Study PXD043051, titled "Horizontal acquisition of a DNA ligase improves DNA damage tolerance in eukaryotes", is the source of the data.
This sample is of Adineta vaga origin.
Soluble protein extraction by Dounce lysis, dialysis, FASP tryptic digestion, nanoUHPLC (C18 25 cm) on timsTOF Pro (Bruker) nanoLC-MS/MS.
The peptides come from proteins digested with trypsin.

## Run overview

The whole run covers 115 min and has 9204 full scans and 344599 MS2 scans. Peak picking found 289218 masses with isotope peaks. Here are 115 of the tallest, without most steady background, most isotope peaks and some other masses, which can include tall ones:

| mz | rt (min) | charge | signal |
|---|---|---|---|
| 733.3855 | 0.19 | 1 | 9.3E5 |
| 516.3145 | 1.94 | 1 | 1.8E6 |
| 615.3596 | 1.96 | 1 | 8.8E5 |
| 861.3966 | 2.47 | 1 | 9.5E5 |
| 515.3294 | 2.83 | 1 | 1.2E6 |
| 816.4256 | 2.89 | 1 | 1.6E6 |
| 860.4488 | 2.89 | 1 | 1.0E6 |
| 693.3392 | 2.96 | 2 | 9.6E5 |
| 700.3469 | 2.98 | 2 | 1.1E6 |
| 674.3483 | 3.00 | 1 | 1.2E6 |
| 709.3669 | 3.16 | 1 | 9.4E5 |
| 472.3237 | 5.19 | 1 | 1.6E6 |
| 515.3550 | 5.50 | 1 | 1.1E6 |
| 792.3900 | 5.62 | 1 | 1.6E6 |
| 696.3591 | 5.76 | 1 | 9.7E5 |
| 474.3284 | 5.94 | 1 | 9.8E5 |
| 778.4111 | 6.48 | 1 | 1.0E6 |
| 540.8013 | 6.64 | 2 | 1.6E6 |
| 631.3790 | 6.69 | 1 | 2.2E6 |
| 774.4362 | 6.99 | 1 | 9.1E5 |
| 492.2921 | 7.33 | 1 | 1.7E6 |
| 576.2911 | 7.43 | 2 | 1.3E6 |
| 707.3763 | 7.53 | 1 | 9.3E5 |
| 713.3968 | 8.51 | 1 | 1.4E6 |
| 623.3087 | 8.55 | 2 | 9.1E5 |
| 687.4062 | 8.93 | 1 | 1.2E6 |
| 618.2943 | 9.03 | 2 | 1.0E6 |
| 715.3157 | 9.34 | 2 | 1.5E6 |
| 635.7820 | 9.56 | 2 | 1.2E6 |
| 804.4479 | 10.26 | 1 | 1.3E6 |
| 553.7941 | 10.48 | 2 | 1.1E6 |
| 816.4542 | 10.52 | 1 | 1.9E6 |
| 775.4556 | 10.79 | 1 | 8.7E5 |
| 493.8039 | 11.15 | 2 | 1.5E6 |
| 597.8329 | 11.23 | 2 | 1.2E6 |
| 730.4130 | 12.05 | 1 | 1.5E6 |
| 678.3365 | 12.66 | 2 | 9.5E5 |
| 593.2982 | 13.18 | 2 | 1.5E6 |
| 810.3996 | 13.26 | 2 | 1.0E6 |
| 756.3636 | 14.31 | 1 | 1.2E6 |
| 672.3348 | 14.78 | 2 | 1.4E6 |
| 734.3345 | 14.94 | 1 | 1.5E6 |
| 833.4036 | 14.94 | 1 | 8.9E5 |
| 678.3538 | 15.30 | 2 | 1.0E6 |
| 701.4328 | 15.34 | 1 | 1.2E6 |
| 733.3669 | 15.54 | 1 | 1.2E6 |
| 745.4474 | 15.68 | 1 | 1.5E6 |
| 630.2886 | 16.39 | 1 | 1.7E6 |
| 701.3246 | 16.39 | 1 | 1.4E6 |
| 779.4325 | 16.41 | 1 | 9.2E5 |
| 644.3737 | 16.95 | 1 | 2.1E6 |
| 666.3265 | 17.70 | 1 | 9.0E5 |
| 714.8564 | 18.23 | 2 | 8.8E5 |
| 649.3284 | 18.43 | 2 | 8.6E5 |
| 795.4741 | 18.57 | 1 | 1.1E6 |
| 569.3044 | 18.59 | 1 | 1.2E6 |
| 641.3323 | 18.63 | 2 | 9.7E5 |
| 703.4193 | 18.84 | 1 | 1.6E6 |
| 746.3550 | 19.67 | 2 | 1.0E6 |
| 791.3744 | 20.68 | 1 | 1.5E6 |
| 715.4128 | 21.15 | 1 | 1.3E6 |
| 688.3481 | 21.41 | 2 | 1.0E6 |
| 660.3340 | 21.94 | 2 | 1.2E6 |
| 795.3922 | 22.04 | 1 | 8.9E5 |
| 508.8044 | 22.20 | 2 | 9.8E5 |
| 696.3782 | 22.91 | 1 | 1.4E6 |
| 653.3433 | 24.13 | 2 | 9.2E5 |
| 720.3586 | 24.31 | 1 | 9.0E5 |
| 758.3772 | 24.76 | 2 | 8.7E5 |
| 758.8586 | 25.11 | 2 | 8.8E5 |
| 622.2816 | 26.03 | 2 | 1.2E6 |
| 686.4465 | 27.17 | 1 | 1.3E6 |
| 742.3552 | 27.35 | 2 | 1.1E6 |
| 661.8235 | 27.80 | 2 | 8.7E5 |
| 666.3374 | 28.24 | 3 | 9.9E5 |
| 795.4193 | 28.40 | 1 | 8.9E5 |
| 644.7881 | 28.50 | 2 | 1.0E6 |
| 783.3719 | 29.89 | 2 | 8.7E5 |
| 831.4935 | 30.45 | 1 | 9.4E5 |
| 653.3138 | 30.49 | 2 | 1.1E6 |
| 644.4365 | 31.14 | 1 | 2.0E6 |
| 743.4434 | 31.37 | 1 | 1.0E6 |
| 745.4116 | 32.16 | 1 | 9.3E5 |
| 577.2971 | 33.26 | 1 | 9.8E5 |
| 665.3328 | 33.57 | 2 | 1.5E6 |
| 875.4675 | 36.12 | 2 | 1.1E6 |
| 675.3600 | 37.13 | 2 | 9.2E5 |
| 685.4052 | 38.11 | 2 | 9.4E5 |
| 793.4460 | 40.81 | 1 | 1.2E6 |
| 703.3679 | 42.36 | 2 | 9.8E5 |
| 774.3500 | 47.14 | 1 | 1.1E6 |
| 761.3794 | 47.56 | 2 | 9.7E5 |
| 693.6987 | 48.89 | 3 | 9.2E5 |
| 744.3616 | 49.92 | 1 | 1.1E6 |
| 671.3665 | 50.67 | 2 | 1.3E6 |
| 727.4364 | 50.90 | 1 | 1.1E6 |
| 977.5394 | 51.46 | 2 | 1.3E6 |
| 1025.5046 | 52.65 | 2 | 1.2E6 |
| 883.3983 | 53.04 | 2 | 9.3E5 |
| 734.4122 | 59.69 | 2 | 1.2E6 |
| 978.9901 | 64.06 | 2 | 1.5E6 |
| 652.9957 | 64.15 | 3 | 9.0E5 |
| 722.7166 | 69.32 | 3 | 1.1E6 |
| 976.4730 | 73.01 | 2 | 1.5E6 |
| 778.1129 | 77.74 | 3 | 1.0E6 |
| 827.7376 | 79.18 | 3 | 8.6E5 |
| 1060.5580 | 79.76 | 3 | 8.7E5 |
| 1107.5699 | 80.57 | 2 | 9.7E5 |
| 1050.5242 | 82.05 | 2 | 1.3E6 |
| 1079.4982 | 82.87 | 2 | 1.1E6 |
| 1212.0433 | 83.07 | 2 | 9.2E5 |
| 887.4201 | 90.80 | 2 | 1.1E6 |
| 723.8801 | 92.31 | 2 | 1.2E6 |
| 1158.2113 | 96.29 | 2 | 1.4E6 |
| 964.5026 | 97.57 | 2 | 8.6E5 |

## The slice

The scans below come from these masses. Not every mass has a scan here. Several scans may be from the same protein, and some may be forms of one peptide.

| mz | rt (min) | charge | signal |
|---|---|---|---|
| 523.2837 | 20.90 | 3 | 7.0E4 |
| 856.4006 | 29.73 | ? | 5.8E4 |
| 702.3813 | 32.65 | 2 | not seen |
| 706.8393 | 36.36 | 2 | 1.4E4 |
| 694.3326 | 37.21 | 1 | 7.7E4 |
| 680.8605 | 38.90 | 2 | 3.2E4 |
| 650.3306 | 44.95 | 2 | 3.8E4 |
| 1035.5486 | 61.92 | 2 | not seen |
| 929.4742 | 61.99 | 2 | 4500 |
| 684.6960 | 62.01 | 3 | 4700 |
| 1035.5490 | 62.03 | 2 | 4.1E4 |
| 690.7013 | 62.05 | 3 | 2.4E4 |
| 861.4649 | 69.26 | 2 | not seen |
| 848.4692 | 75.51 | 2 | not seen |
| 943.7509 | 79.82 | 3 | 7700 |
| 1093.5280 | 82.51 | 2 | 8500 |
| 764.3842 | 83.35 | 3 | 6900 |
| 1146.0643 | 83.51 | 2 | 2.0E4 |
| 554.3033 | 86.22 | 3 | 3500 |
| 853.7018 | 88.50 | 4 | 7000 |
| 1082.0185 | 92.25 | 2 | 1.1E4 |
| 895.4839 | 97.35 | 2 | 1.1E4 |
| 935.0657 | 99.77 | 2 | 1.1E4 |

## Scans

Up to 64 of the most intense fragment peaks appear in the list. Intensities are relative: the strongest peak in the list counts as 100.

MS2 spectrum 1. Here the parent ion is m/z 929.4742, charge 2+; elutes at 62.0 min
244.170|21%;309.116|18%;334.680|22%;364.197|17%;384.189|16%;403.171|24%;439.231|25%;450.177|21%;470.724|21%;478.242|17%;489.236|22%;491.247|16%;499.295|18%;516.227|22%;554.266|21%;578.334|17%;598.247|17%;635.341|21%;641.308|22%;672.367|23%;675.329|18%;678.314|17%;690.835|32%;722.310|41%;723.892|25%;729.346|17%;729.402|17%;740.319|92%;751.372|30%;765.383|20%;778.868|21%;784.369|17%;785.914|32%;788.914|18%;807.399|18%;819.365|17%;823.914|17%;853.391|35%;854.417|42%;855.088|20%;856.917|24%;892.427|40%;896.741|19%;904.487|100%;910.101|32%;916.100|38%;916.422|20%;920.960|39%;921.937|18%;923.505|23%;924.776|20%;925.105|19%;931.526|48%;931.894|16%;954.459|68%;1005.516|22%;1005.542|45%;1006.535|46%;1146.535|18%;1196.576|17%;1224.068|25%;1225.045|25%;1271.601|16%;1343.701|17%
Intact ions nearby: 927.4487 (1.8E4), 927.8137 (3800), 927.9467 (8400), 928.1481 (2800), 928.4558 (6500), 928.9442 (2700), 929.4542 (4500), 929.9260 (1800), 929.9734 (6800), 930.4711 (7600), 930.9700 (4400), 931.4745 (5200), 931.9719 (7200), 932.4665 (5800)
Proposed peptide: ASEDISHITPTQGFNIK
Assignment confidence: likely
Other possibilities: n/a
Source protein: ADP-ribosylation factor-like protein 3 (BJG266_LOCUS9063, A0A813Z440, Adineta steineri), if the peptide is right
Annotation:
y8 904.487
b7 740.319
b9 954.459
y9 1005.542
b7-H2O 722.310
parent-NH3 2+ 920.960
b8 853.391
y14 2+ 785.914
int SHIT 439.231
b5 516.227
y5 578.334
int PTQG 384.189

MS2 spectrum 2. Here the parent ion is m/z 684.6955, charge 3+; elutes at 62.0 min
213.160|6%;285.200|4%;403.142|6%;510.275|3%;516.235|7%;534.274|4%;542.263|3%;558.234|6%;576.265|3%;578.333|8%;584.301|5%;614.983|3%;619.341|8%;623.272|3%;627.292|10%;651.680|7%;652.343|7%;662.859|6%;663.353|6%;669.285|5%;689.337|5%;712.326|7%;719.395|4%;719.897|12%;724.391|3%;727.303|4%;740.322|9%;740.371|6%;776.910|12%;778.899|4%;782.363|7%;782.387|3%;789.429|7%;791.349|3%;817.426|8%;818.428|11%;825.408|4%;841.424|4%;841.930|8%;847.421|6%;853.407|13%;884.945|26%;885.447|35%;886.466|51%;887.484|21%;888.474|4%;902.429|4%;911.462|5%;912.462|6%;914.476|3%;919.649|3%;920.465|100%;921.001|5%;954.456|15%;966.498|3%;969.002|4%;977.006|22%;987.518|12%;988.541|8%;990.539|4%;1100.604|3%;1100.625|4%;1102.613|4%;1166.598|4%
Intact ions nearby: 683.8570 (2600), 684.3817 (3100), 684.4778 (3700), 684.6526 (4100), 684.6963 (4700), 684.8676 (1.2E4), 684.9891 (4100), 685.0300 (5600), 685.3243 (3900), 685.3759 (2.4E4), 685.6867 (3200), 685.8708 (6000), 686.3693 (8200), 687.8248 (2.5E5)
Proposed peptide: VLASEDISHITPT(-h2o)QGFNIK
Assignment confidence: very likely
Other possibilities: n/a
Source protein: ADP-ribosylation factor-like protein 3 (BJG266_LOCUS9063, A0A813Z440, Adineta steineri)
Annotation:
y17 2+ 920.465
y8 886.466
y16 2+ isotope 885.447
y16 2+ 884.945
y18 2+ 977.006
y9 987.518
y14 2+ 776.910
int PT(-h2o)QGFN 627.292
y5 578.333
y11 2+ 619.341
y15 2+ isotope 841.930
y7 789.429
b2 213.160
y12 2+ 662.859
int ASED 403.142
y17-H2O 2+ 911.462
y15 2+ 841.424
y13 2+ 719.395
b11 1166.598
y10 1100.604

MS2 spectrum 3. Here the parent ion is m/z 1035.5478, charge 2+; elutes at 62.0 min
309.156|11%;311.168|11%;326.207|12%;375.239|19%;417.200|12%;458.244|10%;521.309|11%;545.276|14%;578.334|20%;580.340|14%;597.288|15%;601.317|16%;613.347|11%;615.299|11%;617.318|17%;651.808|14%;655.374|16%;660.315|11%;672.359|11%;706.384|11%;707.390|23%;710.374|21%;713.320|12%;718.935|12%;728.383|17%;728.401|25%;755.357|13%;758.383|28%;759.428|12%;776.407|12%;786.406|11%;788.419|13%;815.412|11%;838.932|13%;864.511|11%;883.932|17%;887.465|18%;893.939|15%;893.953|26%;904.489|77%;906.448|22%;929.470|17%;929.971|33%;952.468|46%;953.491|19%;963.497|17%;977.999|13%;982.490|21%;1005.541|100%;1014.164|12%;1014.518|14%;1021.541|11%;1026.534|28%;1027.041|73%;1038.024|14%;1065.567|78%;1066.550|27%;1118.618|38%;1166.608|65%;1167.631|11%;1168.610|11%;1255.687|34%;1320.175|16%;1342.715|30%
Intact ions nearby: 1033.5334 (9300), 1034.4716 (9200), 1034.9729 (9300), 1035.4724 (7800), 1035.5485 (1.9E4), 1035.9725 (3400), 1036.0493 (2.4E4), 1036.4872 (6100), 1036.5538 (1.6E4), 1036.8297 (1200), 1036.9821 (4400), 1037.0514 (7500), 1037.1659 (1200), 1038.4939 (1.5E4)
Against scan 2, this peptide measures about 18.02 Da heavier. The peaks in common include that scan's b11 and y5. Moved by the same mass, divided by the ion's charge: that scan's y8 to 904.489, y9 to 1005.541, y10 to 1118.618, y13 2+ to 728.401, y16 2+ to 893.953.
Proposed peptide: VLASEDISHITPTQGFNIK
Assignment confidence: near certain
Other possibilities: n/a
Source protein: ADP-ribosylation factor-like protein 3 (BJG266_LOCUS9063, A0A813Z440, Adineta steineri)
Annotation:
y9 1005.541
b10 1065.567
y8 904.489
parent-NH3 2+ 1027.041
b11 1166.608
b9 952.468
y10 1118.618
y11 1255.687
y17 2+ isotope 929.971
y12 1342.715
parent-H2O 2+ 1026.534
y16 2+ 893.953
y13 2+ 728.401
b7-H2O 710.374
y5 578.334
b18-H2O 2+ 953.491
y8-NH3 887.465
y17 2+ 929.470
b7 728.383
b6-H2O 597.288
y6 706.384
b6 615.299
y4 521.309
b8 815.412

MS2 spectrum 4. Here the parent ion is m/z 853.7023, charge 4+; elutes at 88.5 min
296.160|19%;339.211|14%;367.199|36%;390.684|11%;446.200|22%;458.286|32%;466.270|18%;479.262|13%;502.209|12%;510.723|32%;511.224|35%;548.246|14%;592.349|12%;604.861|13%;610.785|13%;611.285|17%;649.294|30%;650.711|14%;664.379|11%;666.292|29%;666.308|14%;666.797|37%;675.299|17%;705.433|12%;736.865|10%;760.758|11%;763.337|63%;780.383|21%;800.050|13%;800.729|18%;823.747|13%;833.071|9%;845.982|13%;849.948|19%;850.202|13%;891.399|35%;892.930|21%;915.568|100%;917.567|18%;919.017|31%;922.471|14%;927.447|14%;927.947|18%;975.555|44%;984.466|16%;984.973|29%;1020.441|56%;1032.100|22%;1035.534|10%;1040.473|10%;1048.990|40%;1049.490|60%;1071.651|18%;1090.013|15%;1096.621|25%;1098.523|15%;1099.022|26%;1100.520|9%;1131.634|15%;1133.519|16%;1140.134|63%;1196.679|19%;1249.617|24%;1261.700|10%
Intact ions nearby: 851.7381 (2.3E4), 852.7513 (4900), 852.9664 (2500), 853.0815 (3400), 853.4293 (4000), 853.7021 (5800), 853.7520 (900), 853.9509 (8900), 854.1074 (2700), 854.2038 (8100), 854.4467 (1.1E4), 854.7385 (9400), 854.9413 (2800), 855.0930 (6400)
Proposed peptide: no reliable match

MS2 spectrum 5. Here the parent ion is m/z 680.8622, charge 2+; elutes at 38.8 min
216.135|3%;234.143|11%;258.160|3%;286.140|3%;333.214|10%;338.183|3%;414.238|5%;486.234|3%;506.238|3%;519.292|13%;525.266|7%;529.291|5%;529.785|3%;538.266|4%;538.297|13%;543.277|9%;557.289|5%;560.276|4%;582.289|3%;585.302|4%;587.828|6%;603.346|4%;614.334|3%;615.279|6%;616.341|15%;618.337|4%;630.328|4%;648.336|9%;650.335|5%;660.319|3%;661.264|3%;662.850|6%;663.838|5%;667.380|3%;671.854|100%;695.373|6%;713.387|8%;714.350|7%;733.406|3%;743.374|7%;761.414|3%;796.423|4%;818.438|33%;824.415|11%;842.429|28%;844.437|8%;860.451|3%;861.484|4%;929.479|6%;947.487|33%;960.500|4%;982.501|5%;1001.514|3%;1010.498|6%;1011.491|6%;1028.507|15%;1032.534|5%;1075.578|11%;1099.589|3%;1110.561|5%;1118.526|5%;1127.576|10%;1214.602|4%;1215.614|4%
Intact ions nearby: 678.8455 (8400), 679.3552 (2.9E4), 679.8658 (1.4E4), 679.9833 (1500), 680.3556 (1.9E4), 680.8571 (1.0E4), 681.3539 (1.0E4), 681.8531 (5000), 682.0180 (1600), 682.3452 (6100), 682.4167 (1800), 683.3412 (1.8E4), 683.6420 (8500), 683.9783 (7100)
Proposed peptide: EGVKEGLEWVSK
Assignment confidence: near certain
Other possibilities: n/a
Source protein: a variant or close relative of ADP-ribosylation factor-like protein 3 (BJG266_LOCUS9063, A0A813Z440, Adineta steineri)
Annotation:
parent-H2O 2+ 671.854
y7 818.438
y8 947.487
b8 842.429
y11 2+ 616.341
b9 1028.507
y4 519.292
y9 2+ 538.297
y9 1075.578
b8-H2O 824.415
y2 234.143
b10 1127.576
y3 333.214
y5 648.336
b5 543.277
b7 713.387
b5-H2O 525.266
y8-H2O 929.479
b7-H2O 695.373
b9-NH3 1011.491
b9-H2O 1010.498
y10 2+ 587.828
y9-H2O 2+ 529.291
b4 414.238
b10-NH3 1110.561
b11 isotope 1215.614
y5-H2O 630.328
b11 1214.602
int GLEW 486.234
y6 761.414
y9-NH3 2+ 529.785
b3 286.140
y2-H2O 216.135
b9-NH3 2+ 506.238
b6-H2O 582.289

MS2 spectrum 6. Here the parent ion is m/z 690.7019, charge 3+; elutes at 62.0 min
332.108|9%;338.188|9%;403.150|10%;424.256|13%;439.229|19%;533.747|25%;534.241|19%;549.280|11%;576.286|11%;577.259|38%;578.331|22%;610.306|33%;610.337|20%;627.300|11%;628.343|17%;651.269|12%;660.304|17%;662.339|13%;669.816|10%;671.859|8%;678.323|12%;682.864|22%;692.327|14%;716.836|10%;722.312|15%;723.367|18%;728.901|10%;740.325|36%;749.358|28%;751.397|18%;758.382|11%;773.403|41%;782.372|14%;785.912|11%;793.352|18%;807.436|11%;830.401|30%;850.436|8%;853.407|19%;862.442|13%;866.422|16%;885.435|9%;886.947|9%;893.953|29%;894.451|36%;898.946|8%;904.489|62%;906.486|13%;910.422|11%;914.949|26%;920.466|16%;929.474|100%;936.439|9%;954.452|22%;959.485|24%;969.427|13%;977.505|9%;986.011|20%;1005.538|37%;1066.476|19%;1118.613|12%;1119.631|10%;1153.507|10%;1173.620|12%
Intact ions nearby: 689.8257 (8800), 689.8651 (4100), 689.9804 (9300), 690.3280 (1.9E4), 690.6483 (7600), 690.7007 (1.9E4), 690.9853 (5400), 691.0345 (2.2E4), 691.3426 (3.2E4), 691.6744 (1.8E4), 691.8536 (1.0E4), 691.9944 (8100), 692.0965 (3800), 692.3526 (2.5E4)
The same neutral mass as scan 3, at another charge and at about the same time. Recurring here: scan 3's y5, y8, y9, y10, y16 2+ and y17 2+.
Proposed peptide: VLASEDISHITPTQGFNIK
Assignment confidence: near certain
Other possibilities: n/a
Source protein: ADP-ribosylation factor-like protein 3 (BJG266_LOCUS9063, A0A813Z440, Adineta steineri)
Annotation:
y17 2+ 929.474
y8 904.489
y9 1005.538
y16 2+ isotope 894.451
y16 2+ 893.953
y5 578.331
y18 2+ 986.011
int SHIT 439.229
y11 2+ 628.343
y17-H2O 2+ 920.466
y10 1118.613
y14 2+ 785.912
y7 807.436
y16-NH3 2+ 885.435
y18-NH3 2+ 977.505
int SED 332.108
y12 2+ 671.859
y15 2+ 850.436

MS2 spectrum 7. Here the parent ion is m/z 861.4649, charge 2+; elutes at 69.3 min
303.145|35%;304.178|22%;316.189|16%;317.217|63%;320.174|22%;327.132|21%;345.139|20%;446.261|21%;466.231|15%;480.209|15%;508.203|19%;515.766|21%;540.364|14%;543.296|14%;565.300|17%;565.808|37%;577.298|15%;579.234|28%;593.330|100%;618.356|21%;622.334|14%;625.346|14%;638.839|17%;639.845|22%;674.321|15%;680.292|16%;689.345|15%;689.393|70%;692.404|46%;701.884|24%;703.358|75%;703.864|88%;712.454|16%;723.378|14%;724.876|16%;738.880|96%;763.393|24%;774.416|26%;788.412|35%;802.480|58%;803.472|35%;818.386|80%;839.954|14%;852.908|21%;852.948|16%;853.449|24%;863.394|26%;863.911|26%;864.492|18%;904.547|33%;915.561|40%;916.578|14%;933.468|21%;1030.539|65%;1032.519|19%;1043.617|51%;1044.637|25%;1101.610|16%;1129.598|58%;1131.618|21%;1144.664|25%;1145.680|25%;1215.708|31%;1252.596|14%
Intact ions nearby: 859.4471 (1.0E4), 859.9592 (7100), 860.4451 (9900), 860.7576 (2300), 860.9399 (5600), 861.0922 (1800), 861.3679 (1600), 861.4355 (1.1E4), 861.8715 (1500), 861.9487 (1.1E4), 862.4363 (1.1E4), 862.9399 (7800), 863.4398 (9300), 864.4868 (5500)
Proposed peptide: NTQYATQLLAQTTLR
Assignment confidence: near certain
Other possibilities: n/a
Source protein: Band 7 domain-containing protein (EDS130_LOCUS26009, A0A814XD81, Adineta ricciae)
Annotation:
y6 689.393
y7 802.480
y9 1043.617
y8 915.561
y11 1215.708
y10 1144.664
parent-NH3 2+ isotope 853.449
y5 618.356
b3-NH3 327.132
parent-NH3 2+ 852.948

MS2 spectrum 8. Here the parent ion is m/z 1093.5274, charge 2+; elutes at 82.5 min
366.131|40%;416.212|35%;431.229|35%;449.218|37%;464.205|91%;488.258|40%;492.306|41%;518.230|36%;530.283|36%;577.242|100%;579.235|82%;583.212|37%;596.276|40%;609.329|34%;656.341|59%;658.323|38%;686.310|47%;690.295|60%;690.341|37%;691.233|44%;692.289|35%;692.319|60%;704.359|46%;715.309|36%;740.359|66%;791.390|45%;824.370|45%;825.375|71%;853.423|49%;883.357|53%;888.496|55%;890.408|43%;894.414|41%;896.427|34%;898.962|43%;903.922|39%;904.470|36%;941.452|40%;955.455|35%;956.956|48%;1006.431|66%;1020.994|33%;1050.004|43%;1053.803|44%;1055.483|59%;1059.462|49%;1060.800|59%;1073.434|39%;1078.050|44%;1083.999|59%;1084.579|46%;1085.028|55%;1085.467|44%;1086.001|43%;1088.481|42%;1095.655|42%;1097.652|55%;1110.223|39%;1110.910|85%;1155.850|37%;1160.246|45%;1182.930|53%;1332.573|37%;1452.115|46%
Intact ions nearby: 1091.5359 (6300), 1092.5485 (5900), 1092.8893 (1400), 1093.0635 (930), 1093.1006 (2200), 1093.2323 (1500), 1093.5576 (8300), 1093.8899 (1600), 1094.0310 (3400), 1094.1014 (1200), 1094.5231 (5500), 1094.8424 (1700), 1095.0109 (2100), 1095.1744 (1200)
Proposed peptide: none found

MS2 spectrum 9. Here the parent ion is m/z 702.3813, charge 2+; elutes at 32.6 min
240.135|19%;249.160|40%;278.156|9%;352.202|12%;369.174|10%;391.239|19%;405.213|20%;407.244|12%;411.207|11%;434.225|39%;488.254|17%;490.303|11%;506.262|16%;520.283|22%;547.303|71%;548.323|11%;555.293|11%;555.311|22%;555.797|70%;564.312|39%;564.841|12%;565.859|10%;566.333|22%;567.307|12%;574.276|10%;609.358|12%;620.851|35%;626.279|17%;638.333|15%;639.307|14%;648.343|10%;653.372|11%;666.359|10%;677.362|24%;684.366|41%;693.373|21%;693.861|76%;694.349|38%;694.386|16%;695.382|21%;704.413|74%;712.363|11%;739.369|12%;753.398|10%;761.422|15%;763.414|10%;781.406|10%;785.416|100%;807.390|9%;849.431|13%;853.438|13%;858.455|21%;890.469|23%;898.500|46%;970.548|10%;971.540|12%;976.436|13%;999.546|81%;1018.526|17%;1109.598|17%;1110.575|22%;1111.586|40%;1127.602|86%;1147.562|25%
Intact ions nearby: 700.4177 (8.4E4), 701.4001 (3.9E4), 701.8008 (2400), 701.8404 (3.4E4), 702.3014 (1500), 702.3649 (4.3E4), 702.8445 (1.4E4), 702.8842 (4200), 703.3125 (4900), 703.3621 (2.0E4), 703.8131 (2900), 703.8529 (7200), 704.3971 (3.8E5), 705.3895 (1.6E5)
Proposed peptide: YLQTLTHISAEK
Assignment confidence: near certain
Other possibilities: n/a
Source protein: Band 7 domain-containing protein (EDS130_LOCUS26009, A0A814XD81, Adineta ricciae)
Annotation:
y7 785.416
y10 1127.602
y9 999.546
parent-NH3 2+ 693.861
y5 547.303
b10-H2O 2+ 555.797
y8 898.500
y6 684.366
b10-NH3 1111.586
a2 249.160
y10 2+ 564.312
y4 434.225
y11 2+ 620.851
b9-H2O 2+ 520.283
parent-H2O 2+ 693.373
b3 405.213
y10-H2O 1109.598
b4-H2O 488.254
b4 506.262
y10-H2O 2+ 555.293
b8 970.548
y6-H2O 666.359

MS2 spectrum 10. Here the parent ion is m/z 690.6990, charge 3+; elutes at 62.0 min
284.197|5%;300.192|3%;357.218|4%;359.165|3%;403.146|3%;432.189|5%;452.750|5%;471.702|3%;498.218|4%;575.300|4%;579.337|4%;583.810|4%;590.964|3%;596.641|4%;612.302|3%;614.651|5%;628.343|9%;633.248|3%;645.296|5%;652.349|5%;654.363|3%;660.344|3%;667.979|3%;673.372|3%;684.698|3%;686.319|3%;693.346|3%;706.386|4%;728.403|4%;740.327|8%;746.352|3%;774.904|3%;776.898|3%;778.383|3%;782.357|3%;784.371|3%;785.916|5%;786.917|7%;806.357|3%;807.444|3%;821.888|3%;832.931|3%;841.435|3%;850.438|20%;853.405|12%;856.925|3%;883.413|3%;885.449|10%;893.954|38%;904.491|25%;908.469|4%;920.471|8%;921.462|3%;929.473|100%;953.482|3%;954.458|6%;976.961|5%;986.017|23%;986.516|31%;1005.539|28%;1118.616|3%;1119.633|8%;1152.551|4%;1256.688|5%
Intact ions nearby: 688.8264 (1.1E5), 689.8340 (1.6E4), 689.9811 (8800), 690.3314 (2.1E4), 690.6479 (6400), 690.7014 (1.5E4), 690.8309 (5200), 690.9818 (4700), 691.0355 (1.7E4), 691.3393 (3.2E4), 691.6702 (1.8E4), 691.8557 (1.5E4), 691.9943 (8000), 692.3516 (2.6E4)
The same neutral mass as scan 3, in a different charge state and at about the same time. Shared peaks include scan 3's y6, y8, y9, y10, y13 2+, y16 2+ and y17 2+.
Proposed peptide: VLASEDISHITPTQGFNIK
Assignment confidence: near certain
Other possibilities: n/a
Source protein: ADP-ribosylation factor-like protein 3 (BJG266_LOCUS9063, A0A813Z440, Adineta steineri)
Annotation:
y17 2+ 929.473
y16 2+ 893.954
y18 2+ isotope 986.516
y9 1005.539
y8 904.491
y18 2+ 986.017
y15 2+ 850.438
y16-NH3 2+ 885.449
y11 2+ 628.343
y17-H2O 2+ 920.471
y8 2+ 452.750
b3 284.197
y14 2+ 785.916
y6 706.386
y13 2+ 728.403
b11 2+ 583.810
y3-NH3 357.218
parent-H2O 3+ 684.698
int ASED 403.146
y10 1118.616
b18-H2O 2+ 953.482
y7 807.444
y15-H2O 2+ 841.435

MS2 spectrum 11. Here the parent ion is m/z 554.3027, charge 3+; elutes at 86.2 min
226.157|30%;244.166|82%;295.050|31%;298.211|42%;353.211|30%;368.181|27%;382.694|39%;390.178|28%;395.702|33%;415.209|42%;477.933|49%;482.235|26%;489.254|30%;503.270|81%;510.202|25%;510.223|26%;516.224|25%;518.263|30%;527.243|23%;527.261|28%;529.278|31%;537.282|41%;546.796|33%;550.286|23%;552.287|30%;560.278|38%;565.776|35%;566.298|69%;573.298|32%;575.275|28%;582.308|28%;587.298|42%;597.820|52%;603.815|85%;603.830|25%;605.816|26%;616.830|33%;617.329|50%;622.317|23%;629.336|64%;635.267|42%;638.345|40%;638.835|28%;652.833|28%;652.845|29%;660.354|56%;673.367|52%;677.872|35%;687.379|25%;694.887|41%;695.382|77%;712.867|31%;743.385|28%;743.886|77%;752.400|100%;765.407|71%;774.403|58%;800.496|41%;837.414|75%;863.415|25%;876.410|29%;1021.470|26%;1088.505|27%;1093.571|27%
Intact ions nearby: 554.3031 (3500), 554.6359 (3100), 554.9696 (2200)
Proposed peptide: no peptide assigned

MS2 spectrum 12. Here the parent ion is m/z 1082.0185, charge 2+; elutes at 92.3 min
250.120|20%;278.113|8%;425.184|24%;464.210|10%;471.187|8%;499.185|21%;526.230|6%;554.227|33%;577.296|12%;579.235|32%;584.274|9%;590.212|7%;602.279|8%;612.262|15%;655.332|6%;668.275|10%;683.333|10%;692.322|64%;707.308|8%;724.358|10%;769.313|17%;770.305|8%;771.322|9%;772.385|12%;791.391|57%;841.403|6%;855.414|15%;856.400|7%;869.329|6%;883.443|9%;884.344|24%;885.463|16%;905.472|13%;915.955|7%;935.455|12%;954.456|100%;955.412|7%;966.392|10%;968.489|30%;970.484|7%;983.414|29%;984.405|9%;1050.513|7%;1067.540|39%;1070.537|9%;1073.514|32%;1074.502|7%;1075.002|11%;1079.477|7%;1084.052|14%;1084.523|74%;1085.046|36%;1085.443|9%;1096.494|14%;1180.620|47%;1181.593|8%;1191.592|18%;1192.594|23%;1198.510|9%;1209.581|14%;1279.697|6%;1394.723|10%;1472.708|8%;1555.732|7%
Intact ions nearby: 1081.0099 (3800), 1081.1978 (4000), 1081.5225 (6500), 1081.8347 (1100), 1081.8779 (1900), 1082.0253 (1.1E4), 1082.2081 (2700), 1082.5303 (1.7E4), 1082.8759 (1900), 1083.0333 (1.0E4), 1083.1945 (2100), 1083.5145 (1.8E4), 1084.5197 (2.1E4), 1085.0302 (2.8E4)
Proposed peptide: NYFENTDVLIYVIDSSDR
Assignment confidence: near certain
Other possibilities: n/a
Source protein: ADP-ribosylation factor-like protein 3 (BJG266_LOCUS9063, A0A813Z440, Adineta steineri)
Annotation:
y8 954.456
y6 692.322
y7 791.391
y10 1180.620
y9 1067.540
b4 554.227
parent-NH3 2+ 1073.514
y5 579.235
b8 983.414
b3 425.184
b7 884.344
a2 250.120
b6 769.313
b9 1096.494
b10 1209.581
b8-NH3 966.392
y12 1394.723
b5 668.275
y4 464.210
a10 1181.593
b2 278.113
b9-NH3 1079.477
y9-NH3 1050.513
a8 955.412
a4 526.230
y11 1279.697

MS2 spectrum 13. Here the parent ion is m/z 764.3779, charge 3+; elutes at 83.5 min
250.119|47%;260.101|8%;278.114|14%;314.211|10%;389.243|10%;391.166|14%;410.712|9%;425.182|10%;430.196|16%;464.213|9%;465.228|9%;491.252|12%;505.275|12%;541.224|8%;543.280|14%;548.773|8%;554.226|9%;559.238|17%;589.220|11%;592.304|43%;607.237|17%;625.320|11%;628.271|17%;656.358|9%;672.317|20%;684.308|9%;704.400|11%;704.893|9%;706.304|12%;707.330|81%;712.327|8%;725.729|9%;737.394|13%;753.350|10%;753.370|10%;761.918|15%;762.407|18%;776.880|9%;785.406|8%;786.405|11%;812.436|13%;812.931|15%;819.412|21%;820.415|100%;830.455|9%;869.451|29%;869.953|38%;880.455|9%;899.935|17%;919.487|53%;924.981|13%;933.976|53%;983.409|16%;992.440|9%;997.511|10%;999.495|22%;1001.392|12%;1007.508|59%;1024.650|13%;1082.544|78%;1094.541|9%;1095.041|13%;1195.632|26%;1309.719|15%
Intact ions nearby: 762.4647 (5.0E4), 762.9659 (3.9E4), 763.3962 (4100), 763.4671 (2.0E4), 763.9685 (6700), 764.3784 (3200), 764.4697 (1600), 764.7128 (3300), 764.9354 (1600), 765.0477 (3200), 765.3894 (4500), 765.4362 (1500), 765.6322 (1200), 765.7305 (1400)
Relative to scan 12, this peptide measures about 128.09 Da heavier. Shared peaks include scan 12's b2, b3, b4 and b8. Moved by the same mass: that scan's y4 to 592.304 (y5 here), y5 to 707.330 (y6 here), y6 to 820.415 (y7 here), y7 to 919.487 (y8 here), y8 to 1082.544 (y9 here).
Proposed peptide: NYFENTDVLIYVIDSSDRK
Assignment confidence: near certain
Other possibilities: n/a
Source protein: ADP-ribosylation factor-like protein 3 (BJG266_LOCUS9063, A0A813Z440, Adineta steineri)
Annotation:
y7 820.415
y6 707.330
y9 1082.544
y17 2+ 1007.508
y16 2+ 933.976
y8 919.487
a2 250.119
y5 592.304
y15 2+ isotope 869.953
y15 2+ 869.451
y10 1195.632
b8 983.409
int NTDV 430.196
y14 2+ isotope 812.931
y13 2+ 761.918
b2 278.114
y14 2+ 812.436
y16-H2O 2+ 924.981
y4 505.275
int YVID 491.252
y12 2+ 704.400
b3 425.182
b4 554.226
y7 2+ 410.712
b2-H2O 260.101

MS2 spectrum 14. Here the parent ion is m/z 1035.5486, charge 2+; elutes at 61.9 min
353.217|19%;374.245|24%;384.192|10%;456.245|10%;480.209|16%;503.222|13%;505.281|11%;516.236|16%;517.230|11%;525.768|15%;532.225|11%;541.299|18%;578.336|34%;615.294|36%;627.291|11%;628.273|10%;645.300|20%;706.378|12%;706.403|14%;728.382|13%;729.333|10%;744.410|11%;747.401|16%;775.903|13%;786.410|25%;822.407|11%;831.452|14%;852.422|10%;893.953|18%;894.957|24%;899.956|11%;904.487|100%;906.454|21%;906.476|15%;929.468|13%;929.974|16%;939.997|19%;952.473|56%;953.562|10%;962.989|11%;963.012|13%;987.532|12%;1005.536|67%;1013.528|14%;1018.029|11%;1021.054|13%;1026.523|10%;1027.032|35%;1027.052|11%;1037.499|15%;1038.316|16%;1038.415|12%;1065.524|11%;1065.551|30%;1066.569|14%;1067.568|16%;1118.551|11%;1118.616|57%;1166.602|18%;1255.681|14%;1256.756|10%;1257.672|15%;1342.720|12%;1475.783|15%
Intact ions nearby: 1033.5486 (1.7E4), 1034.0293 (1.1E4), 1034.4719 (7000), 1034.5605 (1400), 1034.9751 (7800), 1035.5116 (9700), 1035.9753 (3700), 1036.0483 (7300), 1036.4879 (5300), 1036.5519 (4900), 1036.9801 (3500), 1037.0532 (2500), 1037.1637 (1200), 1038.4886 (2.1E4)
Same neutral mass as scan 6, at another charge and at about the same time. The peaks in common include that scan's y5, y8, y9, y10, y16 2+ and y17 2+.
Proposed peptide: VLASEDISHITPTQGFNIK
Assignment confidence: near certain
Other possibilities: n/a
Source protein: ADP-ribosylation factor-like protein 3 (BJG266_LOCUS9063, A0A813Z440, Adineta steineri)
Annotation:
y8 904.487
y9 1005.536
y10 1118.616
b9 952.473
b6 615.294
parent-NH3 2+ 1027.032
y5 578.336
b10 1065.551
y3 374.245
int PTQGFN 645.300
b4-H2O 353.217
b11 1166.602
y16 2+ 893.953
y17 2+ isotope 929.974
y11 1255.681
b7 728.382
y17 2+ 929.468
y6 706.378
y9-H2O 987.532
y12 1342.720

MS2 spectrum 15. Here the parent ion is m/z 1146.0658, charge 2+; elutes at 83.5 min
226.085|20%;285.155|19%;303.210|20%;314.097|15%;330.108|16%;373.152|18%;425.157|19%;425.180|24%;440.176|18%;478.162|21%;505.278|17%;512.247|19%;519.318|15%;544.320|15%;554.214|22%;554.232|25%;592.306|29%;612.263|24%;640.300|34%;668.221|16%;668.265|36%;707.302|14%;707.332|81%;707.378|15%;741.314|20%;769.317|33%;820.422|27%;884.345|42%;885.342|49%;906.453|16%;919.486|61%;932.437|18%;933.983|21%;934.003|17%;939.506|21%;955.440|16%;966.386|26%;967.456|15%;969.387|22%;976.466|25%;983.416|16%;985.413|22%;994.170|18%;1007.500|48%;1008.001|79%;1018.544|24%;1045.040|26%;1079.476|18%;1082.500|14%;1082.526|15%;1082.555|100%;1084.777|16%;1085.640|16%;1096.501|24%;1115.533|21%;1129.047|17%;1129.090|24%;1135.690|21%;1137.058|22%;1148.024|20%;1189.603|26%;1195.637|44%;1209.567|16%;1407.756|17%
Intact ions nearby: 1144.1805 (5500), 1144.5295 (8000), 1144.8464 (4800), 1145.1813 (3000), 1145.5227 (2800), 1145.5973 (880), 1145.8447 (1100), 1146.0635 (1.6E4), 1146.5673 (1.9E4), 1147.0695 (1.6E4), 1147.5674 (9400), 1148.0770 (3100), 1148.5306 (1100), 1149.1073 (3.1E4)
The same neutral mass as scan 13, at another charge and at about the same time. The peaks in common include scan 13's y5, y6, y7, y8, y9, y10, y16 2+ and y17 2+.
Proposed peptide: NYFENTDVLIYVIDSSDRK
Assignment confidence: near certain
Other possibilities: n/a
Source protein: ADP-ribosylation factor-like protein 3 (BJG266_LOCUS9063, A0A813Z440, Adineta steineri)
Annotation:
y9 1082.555
y6 707.332
y17 2+ isotope 1008.001
y8 919.486
y17 2+ 1007.500
y10 1195.637
b7 884.345
b5 668.265
b6 769.317
y5 592.306
y7 820.422
b8-NH3 966.386
b4 554.232
b3 425.180
b9 1096.501
parent-H2O 2+ 1137.058
y16 2+ 933.983
y2 303.210
b9-NH3 1079.476
y12 1407.756
y4 505.278
b8 983.416
b10 1209.567

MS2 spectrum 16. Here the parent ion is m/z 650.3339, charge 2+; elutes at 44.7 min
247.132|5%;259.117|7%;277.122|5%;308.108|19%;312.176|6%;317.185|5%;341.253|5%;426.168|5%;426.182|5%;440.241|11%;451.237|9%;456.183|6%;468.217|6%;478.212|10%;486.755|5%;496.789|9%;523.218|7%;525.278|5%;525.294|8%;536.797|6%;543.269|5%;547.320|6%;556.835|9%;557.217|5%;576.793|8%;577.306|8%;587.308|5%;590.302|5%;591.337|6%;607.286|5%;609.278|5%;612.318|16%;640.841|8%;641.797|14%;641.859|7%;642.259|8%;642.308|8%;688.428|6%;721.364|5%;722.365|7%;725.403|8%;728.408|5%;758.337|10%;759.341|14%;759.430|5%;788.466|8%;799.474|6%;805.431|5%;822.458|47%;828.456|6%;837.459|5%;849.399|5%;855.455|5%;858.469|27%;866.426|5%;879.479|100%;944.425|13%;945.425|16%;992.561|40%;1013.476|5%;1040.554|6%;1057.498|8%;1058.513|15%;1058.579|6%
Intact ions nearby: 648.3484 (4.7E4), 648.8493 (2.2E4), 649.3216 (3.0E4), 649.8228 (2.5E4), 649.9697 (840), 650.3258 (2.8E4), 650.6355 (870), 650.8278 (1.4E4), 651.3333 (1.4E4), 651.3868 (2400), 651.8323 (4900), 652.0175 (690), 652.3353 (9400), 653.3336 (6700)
Proposed peptide: FC(cam)LGPLSNVHR
Assignment confidence: near certain
Other possibilities: n/a
Source protein: MH2 domain-containing protein (JYZ213_LOCUS3620, A0A813QNR2, Adineta steineri)
Annotation:
y8 879.479
y7 822.458
y9 992.561
b2 308.108
y5 612.318
y8 2+ 440.241
b4 478.212
y9 2+ 496.789
y6 725.403
y10 2+ 576.793
y4 525.294
y2 312.176
y7-NH3 805.431

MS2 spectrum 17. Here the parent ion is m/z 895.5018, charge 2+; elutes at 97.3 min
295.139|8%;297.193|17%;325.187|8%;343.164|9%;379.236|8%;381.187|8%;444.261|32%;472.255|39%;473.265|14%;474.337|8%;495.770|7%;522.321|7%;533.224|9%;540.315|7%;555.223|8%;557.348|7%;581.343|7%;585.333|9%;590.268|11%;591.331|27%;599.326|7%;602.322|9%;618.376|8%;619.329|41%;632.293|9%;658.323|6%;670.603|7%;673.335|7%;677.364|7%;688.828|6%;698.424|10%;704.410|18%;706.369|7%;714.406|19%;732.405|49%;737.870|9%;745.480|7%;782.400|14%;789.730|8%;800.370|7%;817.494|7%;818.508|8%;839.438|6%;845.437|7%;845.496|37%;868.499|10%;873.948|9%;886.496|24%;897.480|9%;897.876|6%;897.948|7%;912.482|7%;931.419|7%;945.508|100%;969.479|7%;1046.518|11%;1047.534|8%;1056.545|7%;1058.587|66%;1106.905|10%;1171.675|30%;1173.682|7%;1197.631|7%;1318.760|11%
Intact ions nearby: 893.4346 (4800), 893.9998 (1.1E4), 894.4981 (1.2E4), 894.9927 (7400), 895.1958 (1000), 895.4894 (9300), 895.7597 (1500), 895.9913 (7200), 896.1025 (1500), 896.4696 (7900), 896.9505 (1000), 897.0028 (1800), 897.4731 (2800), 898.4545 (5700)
Proposed peptide: GPGLFFILPC(cam)VDTIIK
Assignment confidence: very likely
Other possibilities: n/a
Source protein: Band 7 domain-containing protein (EDS130_LOCUS26009, A0A814XD81, Adineta ricciae)
Annotation:
y8 945.508
y9 1058.587
b7 732.405
b6 619.329
b5 472.255
b8 845.496
a5 444.261
y10 1171.675
a6 591.331
parent-H2O 2+ 886.496
b7-H2O 714.406
a7 704.410
a4 297.193
y8 2+ 473.265
y11 1318.760
b4 325.187
y4 474.337
a8 817.494

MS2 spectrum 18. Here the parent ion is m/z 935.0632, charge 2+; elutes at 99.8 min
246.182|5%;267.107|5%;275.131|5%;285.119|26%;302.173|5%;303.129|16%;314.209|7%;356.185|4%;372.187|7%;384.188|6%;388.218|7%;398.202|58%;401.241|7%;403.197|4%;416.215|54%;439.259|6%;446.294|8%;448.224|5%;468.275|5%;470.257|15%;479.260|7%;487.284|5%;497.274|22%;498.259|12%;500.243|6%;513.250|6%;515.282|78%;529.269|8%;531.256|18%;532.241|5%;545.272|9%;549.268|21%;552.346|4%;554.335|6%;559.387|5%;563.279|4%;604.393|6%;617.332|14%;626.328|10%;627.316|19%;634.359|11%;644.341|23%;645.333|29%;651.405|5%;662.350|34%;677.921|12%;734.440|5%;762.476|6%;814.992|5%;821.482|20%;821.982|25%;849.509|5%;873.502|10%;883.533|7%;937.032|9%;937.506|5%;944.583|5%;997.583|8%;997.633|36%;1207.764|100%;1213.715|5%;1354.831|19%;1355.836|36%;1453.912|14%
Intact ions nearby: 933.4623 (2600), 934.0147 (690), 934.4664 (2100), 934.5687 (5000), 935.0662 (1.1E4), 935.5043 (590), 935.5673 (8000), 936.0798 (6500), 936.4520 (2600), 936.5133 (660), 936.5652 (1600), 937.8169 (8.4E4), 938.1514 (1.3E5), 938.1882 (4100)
Proposed peptide: NSTIVFPIPVELLSLVK
Assignment confidence: near certain
Other possibilities: n/a
Source protein: Band 7 domain-containing protein (EDS130_LOCUS26009, A0A814XD81, Adineta ricciae)
Annotation:
y11 1207.764
b5 515.282
b4-H2O 398.202
b4 416.215
y9 997.633
b6 662.350
b6-NH3 645.333
b3-H2O 285.119
b6-H2O 644.341
b5-H2O 497.274
y12 1354.831
b3 303.129
y13 1453.912
b5-NH3 498.259
y12 2+ 677.921
a6 634.359
y4 446.294
a4 388.218
int TIV 314.209
int STIV 401.241
y11 2+ 604.393
int IPVE 439.259
a3 275.131
y2 246.182
int STI 302.173
y5 559.387

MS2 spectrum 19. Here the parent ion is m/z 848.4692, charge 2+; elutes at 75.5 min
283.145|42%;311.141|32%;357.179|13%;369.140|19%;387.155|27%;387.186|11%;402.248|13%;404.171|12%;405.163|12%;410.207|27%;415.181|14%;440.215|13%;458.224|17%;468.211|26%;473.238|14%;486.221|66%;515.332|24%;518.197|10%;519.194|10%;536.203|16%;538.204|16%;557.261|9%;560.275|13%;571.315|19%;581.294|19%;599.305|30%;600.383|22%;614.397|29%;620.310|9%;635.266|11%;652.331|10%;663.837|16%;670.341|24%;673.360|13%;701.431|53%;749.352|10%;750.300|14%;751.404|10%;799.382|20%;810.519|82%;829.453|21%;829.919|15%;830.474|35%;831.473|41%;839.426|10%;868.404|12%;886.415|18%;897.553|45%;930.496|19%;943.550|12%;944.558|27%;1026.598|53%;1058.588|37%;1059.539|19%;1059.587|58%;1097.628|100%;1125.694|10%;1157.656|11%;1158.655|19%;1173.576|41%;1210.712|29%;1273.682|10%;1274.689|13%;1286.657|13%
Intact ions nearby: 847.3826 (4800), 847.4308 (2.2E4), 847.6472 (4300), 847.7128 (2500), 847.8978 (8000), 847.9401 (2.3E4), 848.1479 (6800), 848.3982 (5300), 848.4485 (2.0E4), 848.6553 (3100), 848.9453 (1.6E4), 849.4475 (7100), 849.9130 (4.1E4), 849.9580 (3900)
Proposed peptide: EAADVIAESPIALQLR
Assignment confidence: very likely
Other possibilities: n/a
Source protein: a variant or close relative of Band 7 domain-containing protein (EDS130_LOCUS26009, A0A814XD81, Adineta ricciae)
Annotation:
y10 1097.628
y7 810.519
b5 486.221
y9 1026.598
y8 897.553
b6 599.305
y11 1210.712
b4 387.155
b5-H2O 468.211
b7 670.341
y5 600.383
b8 799.382
b6-H2O 581.294
b4-H2O 369.140
b9 886.415
a5 458.224
int AADV 357.179
b9-H2O 868.404
b7-H2O 652.331
Another precursor seems to contribute: MSTTDVDLESVLQVR, 2+, precursor 846.93. Ions: y3 402.248, y4 515.332, b5 536.203, y5 614.397, b6 635.266, y6 701.431, b7 750.300, y7 830.474, y9 1058.588, y10 1157.656

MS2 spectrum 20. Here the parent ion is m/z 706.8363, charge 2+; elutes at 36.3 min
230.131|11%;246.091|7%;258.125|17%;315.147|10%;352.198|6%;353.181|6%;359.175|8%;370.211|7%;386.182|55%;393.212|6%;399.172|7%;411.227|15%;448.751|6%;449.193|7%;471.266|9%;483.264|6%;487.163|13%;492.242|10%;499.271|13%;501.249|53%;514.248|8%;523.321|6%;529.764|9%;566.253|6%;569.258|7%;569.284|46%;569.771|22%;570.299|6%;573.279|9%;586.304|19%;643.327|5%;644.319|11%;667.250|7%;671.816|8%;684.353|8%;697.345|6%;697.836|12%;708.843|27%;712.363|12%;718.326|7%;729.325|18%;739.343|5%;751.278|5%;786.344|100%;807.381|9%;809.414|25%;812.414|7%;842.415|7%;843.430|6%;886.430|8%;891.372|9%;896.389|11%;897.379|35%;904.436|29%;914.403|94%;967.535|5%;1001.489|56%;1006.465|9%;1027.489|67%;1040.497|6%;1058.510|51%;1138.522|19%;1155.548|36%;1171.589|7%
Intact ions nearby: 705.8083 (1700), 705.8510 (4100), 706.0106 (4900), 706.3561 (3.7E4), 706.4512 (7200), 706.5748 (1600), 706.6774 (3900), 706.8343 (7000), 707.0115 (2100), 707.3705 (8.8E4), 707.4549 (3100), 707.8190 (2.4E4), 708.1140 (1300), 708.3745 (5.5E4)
Proposed peptide: AWQIQGC(cam)SAYTK
Assignment confidence: near certain
Other possibilities: n/a
Source protein: a variant or close relative of ADP-ribosylation factor-like protein 3 (BJG266_LOCUS9063, A0A813Z440, Adineta steineri)
Annotation:
y7 786.344
y8 914.403
y9 1027.489
b3 386.182
y10 1155.548
y8-NH3 897.379
y10-NH3 2+ 569.771
y10-NH3 1138.522
y6 729.325
b2 258.125
y3 411.227
b4 499.271
parent-H2O 2+ 697.836
a2 230.131
y8-H2O 896.389
int WQ 315.147
y9 2+ 514.248
b6 684.353
y8-NH3 2+ 449.193
int QIQ 370.211
y3-H2O 393.212

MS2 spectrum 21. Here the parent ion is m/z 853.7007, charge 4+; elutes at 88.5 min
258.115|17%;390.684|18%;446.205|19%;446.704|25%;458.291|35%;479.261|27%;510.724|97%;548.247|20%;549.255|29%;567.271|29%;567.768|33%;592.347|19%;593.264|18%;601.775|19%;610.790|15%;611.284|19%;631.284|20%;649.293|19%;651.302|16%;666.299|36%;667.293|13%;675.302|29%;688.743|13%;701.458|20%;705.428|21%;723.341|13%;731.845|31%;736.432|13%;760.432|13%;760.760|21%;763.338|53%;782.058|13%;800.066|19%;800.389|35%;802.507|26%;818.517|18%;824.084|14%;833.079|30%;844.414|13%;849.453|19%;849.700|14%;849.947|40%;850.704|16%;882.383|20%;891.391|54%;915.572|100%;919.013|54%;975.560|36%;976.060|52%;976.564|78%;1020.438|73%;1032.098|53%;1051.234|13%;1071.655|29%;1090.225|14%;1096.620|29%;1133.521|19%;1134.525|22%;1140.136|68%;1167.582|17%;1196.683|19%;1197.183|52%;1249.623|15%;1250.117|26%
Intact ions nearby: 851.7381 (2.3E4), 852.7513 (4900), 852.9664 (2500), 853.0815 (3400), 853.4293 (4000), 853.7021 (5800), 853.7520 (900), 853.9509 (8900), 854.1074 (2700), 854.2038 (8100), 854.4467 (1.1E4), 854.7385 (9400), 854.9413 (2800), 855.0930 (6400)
Proposed peptide: none found

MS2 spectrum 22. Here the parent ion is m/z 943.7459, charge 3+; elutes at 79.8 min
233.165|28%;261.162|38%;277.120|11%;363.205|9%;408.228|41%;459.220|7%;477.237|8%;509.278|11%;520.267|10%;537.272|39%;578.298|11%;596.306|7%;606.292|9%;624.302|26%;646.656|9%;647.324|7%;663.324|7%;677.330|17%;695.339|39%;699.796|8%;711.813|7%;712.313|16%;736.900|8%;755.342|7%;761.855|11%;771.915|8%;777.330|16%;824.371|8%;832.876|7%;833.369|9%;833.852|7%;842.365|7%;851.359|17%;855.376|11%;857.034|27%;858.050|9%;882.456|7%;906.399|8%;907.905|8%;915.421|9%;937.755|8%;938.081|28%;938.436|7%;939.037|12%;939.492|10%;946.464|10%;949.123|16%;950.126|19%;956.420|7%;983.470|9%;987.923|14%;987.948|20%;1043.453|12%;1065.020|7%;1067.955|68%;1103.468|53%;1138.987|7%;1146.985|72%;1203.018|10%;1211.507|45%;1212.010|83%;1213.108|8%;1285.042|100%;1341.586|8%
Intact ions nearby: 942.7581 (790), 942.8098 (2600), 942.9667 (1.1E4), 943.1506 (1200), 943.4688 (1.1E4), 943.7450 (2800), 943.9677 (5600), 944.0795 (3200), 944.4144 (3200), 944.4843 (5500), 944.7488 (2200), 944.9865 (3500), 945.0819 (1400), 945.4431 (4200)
Proposed peptide: FLFESAC(cam)YFLEHNQSNSGYDLC(cam)K
Assignment confidence: near certain
Other possibilities: n/a
Source protein: Golgi to ER traffic protein 4-like protein (EDS130_LOCUS24097, A0A815YP14, Adineta ricciae)
Annotation:
y21 2+ 1285.042
y20 2+ isotope 1212.010
y19 2+ 1146.985
y17 2+ 1067.955
y18 2+ 1103.468
y20 2+ 1211.507
b3 408.228
b6 695.339
b4 537.272
b2 261.162
a2 233.165
parent-NH3 3+ 938.081
y21 3+ 857.034
b5 624.302
y16 2+ 987.948
b6-H2O 677.330
y9 1043.453
a4 509.278
b7 855.376
int FE 277.120
y20-NH3 2+ 1203.018
b5-H2O 606.292
parent-H2O 3+ 937.755
y22 2+ 1341.586
y15 2+ 906.399
y7-H2O 824.371
int LFES 477.237
a5 596.306
y8 956.420
y14 2+ 832.876
b19-H2O 2+ 1138.987
y12 2+ 711.813
y7 842.365
y6 755.342

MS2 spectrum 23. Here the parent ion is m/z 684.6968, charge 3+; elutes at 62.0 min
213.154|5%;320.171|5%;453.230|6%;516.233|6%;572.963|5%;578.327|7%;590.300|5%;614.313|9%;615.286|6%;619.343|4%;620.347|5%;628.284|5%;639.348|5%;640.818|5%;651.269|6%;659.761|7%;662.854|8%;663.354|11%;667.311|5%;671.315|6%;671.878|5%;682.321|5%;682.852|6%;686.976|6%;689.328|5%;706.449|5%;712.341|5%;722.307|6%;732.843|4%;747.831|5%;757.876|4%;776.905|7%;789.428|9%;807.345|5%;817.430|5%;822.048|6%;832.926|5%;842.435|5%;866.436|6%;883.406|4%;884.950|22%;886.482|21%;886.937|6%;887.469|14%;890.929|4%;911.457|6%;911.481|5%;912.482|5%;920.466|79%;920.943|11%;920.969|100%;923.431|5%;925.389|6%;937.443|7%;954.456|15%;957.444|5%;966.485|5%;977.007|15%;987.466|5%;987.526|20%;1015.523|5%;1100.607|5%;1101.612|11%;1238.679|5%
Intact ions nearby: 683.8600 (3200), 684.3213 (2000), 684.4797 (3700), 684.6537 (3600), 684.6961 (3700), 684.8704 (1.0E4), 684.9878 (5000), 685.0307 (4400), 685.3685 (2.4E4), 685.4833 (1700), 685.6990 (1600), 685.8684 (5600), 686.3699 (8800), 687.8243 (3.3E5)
The same precursor as scan 2 and at about the same time. The peaks in common include scan 2's y9, y10, y11 2+, y12 2+, y14 2+, y16 2+, y17 2+ and y18 2+.
Proposed peptide: VLASEDISHITPT(-h2o)QGFNIK
Assignment confidence: likely
Other possibilities: VLASEDISHIT(-h2o)PTQGFNIK - long shot
Source protein: ADP-ribosylation factor-like protein 3 (BJG266_LOCUS9063, A0A813Z440, Adineta steineri)
Annotation for the leading candidate:
y17 2+ isotope 920.969
y17 2+ 920.466
y16 2+ 884.950
y8 886.482
y9 987.526
y18 2+ 977.007
y12 2+ isotope 663.354
y7 789.428
y12 2+ 662.854
y5 578.327
y14 2+ 776.905
y17-H2O 2+ 911.457
y16 3+ 590.300
y10 1100.607
y15-NH3 2+ 832.926
y11 2+ 619.343
b15-NH3 2+ 757.876

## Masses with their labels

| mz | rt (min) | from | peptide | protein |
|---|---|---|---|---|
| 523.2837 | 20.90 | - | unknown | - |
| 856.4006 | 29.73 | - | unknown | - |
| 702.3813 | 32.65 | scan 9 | YLQTLTHISAEK | Band 7 domain-containing protein (A0A814XD81) |
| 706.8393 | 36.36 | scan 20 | AWQIQGC(cam)SAYTK | a variant or close relative of ADP-ribosylation factor-like protein 3 (A0A813Z440) |
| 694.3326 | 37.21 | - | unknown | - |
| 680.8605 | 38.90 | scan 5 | EGVKEGLEWVSK | a variant or close relative of ADP-ribosylation factor-like protein 3 (A0A813Z440) |
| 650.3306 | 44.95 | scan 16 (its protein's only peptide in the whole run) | FC(cam)LGPLSNVHR | MH2 domain-containing protein (A0A813QNR2) (rests on one peptide) |
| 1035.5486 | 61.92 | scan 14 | VLASEDISHITPTQGFNIK | ADP-ribosylation factor-like protein 3 (A0A813Z440) |
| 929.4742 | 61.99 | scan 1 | ASEDISHITPTQGFNIK (uncertain) | ADP-ribosylation factor-like protein 3 (A0A813Z440), if the peptide is right |
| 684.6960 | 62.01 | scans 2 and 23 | VLASEDISHITPT(-h2o)QGFNIK | ADP-ribosylation factor-like protein 3 (A0A813Z440) |
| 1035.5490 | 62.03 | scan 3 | VLASEDISHITPTQGFNIK | ADP-ribosylation factor-like protein 3 (A0A813Z440) |
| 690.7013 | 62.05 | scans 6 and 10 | VLASEDISHITPTQGFNIK | ADP-ribosylation factor-like protein 3 (A0A813Z440) |
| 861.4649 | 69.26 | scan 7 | NTQYATQLLAQTTLR | Band 7 domain-containing protein (A0A814XD81) |
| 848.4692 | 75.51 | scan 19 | EAADVIAESPIALQLR | a variant or close relative of Band 7 domain-containing protein (A0A814XD81) |
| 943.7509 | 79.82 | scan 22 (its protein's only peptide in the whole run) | FLFESAC(cam)YFLEHNQSNSGYDLC(cam)K | Golgi to ER traffic protein 4-like protein (A0A815YP14) (rests on one peptide) |
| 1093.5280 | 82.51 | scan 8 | unknown | - |
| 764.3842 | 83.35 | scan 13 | NYFENTDVLIYVIDSSDRK | ADP-ribosylation factor-like protein 3 (A0A813Z440) |
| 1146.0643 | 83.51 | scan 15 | NYFENTDVLIYVIDSSDRK | ADP-ribosylation factor-like protein 3 (A0A813Z440) |
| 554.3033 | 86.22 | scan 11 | unknown | - |
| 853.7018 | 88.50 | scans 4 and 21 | unknown | - |
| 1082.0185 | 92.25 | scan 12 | NYFENTDVLIYVIDSSDR | ADP-ribosylation factor-like protein 3 (A0A813Z440) |
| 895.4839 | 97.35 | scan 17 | GPGLFFILPC(cam)VDTIIK | Band 7 domain-containing protein (A0A814XD81) |
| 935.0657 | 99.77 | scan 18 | NSTIVFPIPVELLSLVK | Band 7 domain-containing protein (A0A814XD81) |

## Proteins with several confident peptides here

- Scans 2, 3, 5, 6, 10, 12, 13, 14, 15, 20 and 23: 5 peptides of ADP-ribosylation factor-like protein 3 (BJG266_LOCUS9063, A0A813Z440, Adineta steineri) or of its close relatives. Scan 1 may belong here too.
- Scans 7, 9, 17, 18 and 19: 5 peptides of Band 7 domain-containing protein (EDS130_LOCUS26009, A0A814XD81, Adineta ricciae) or of its close relatives.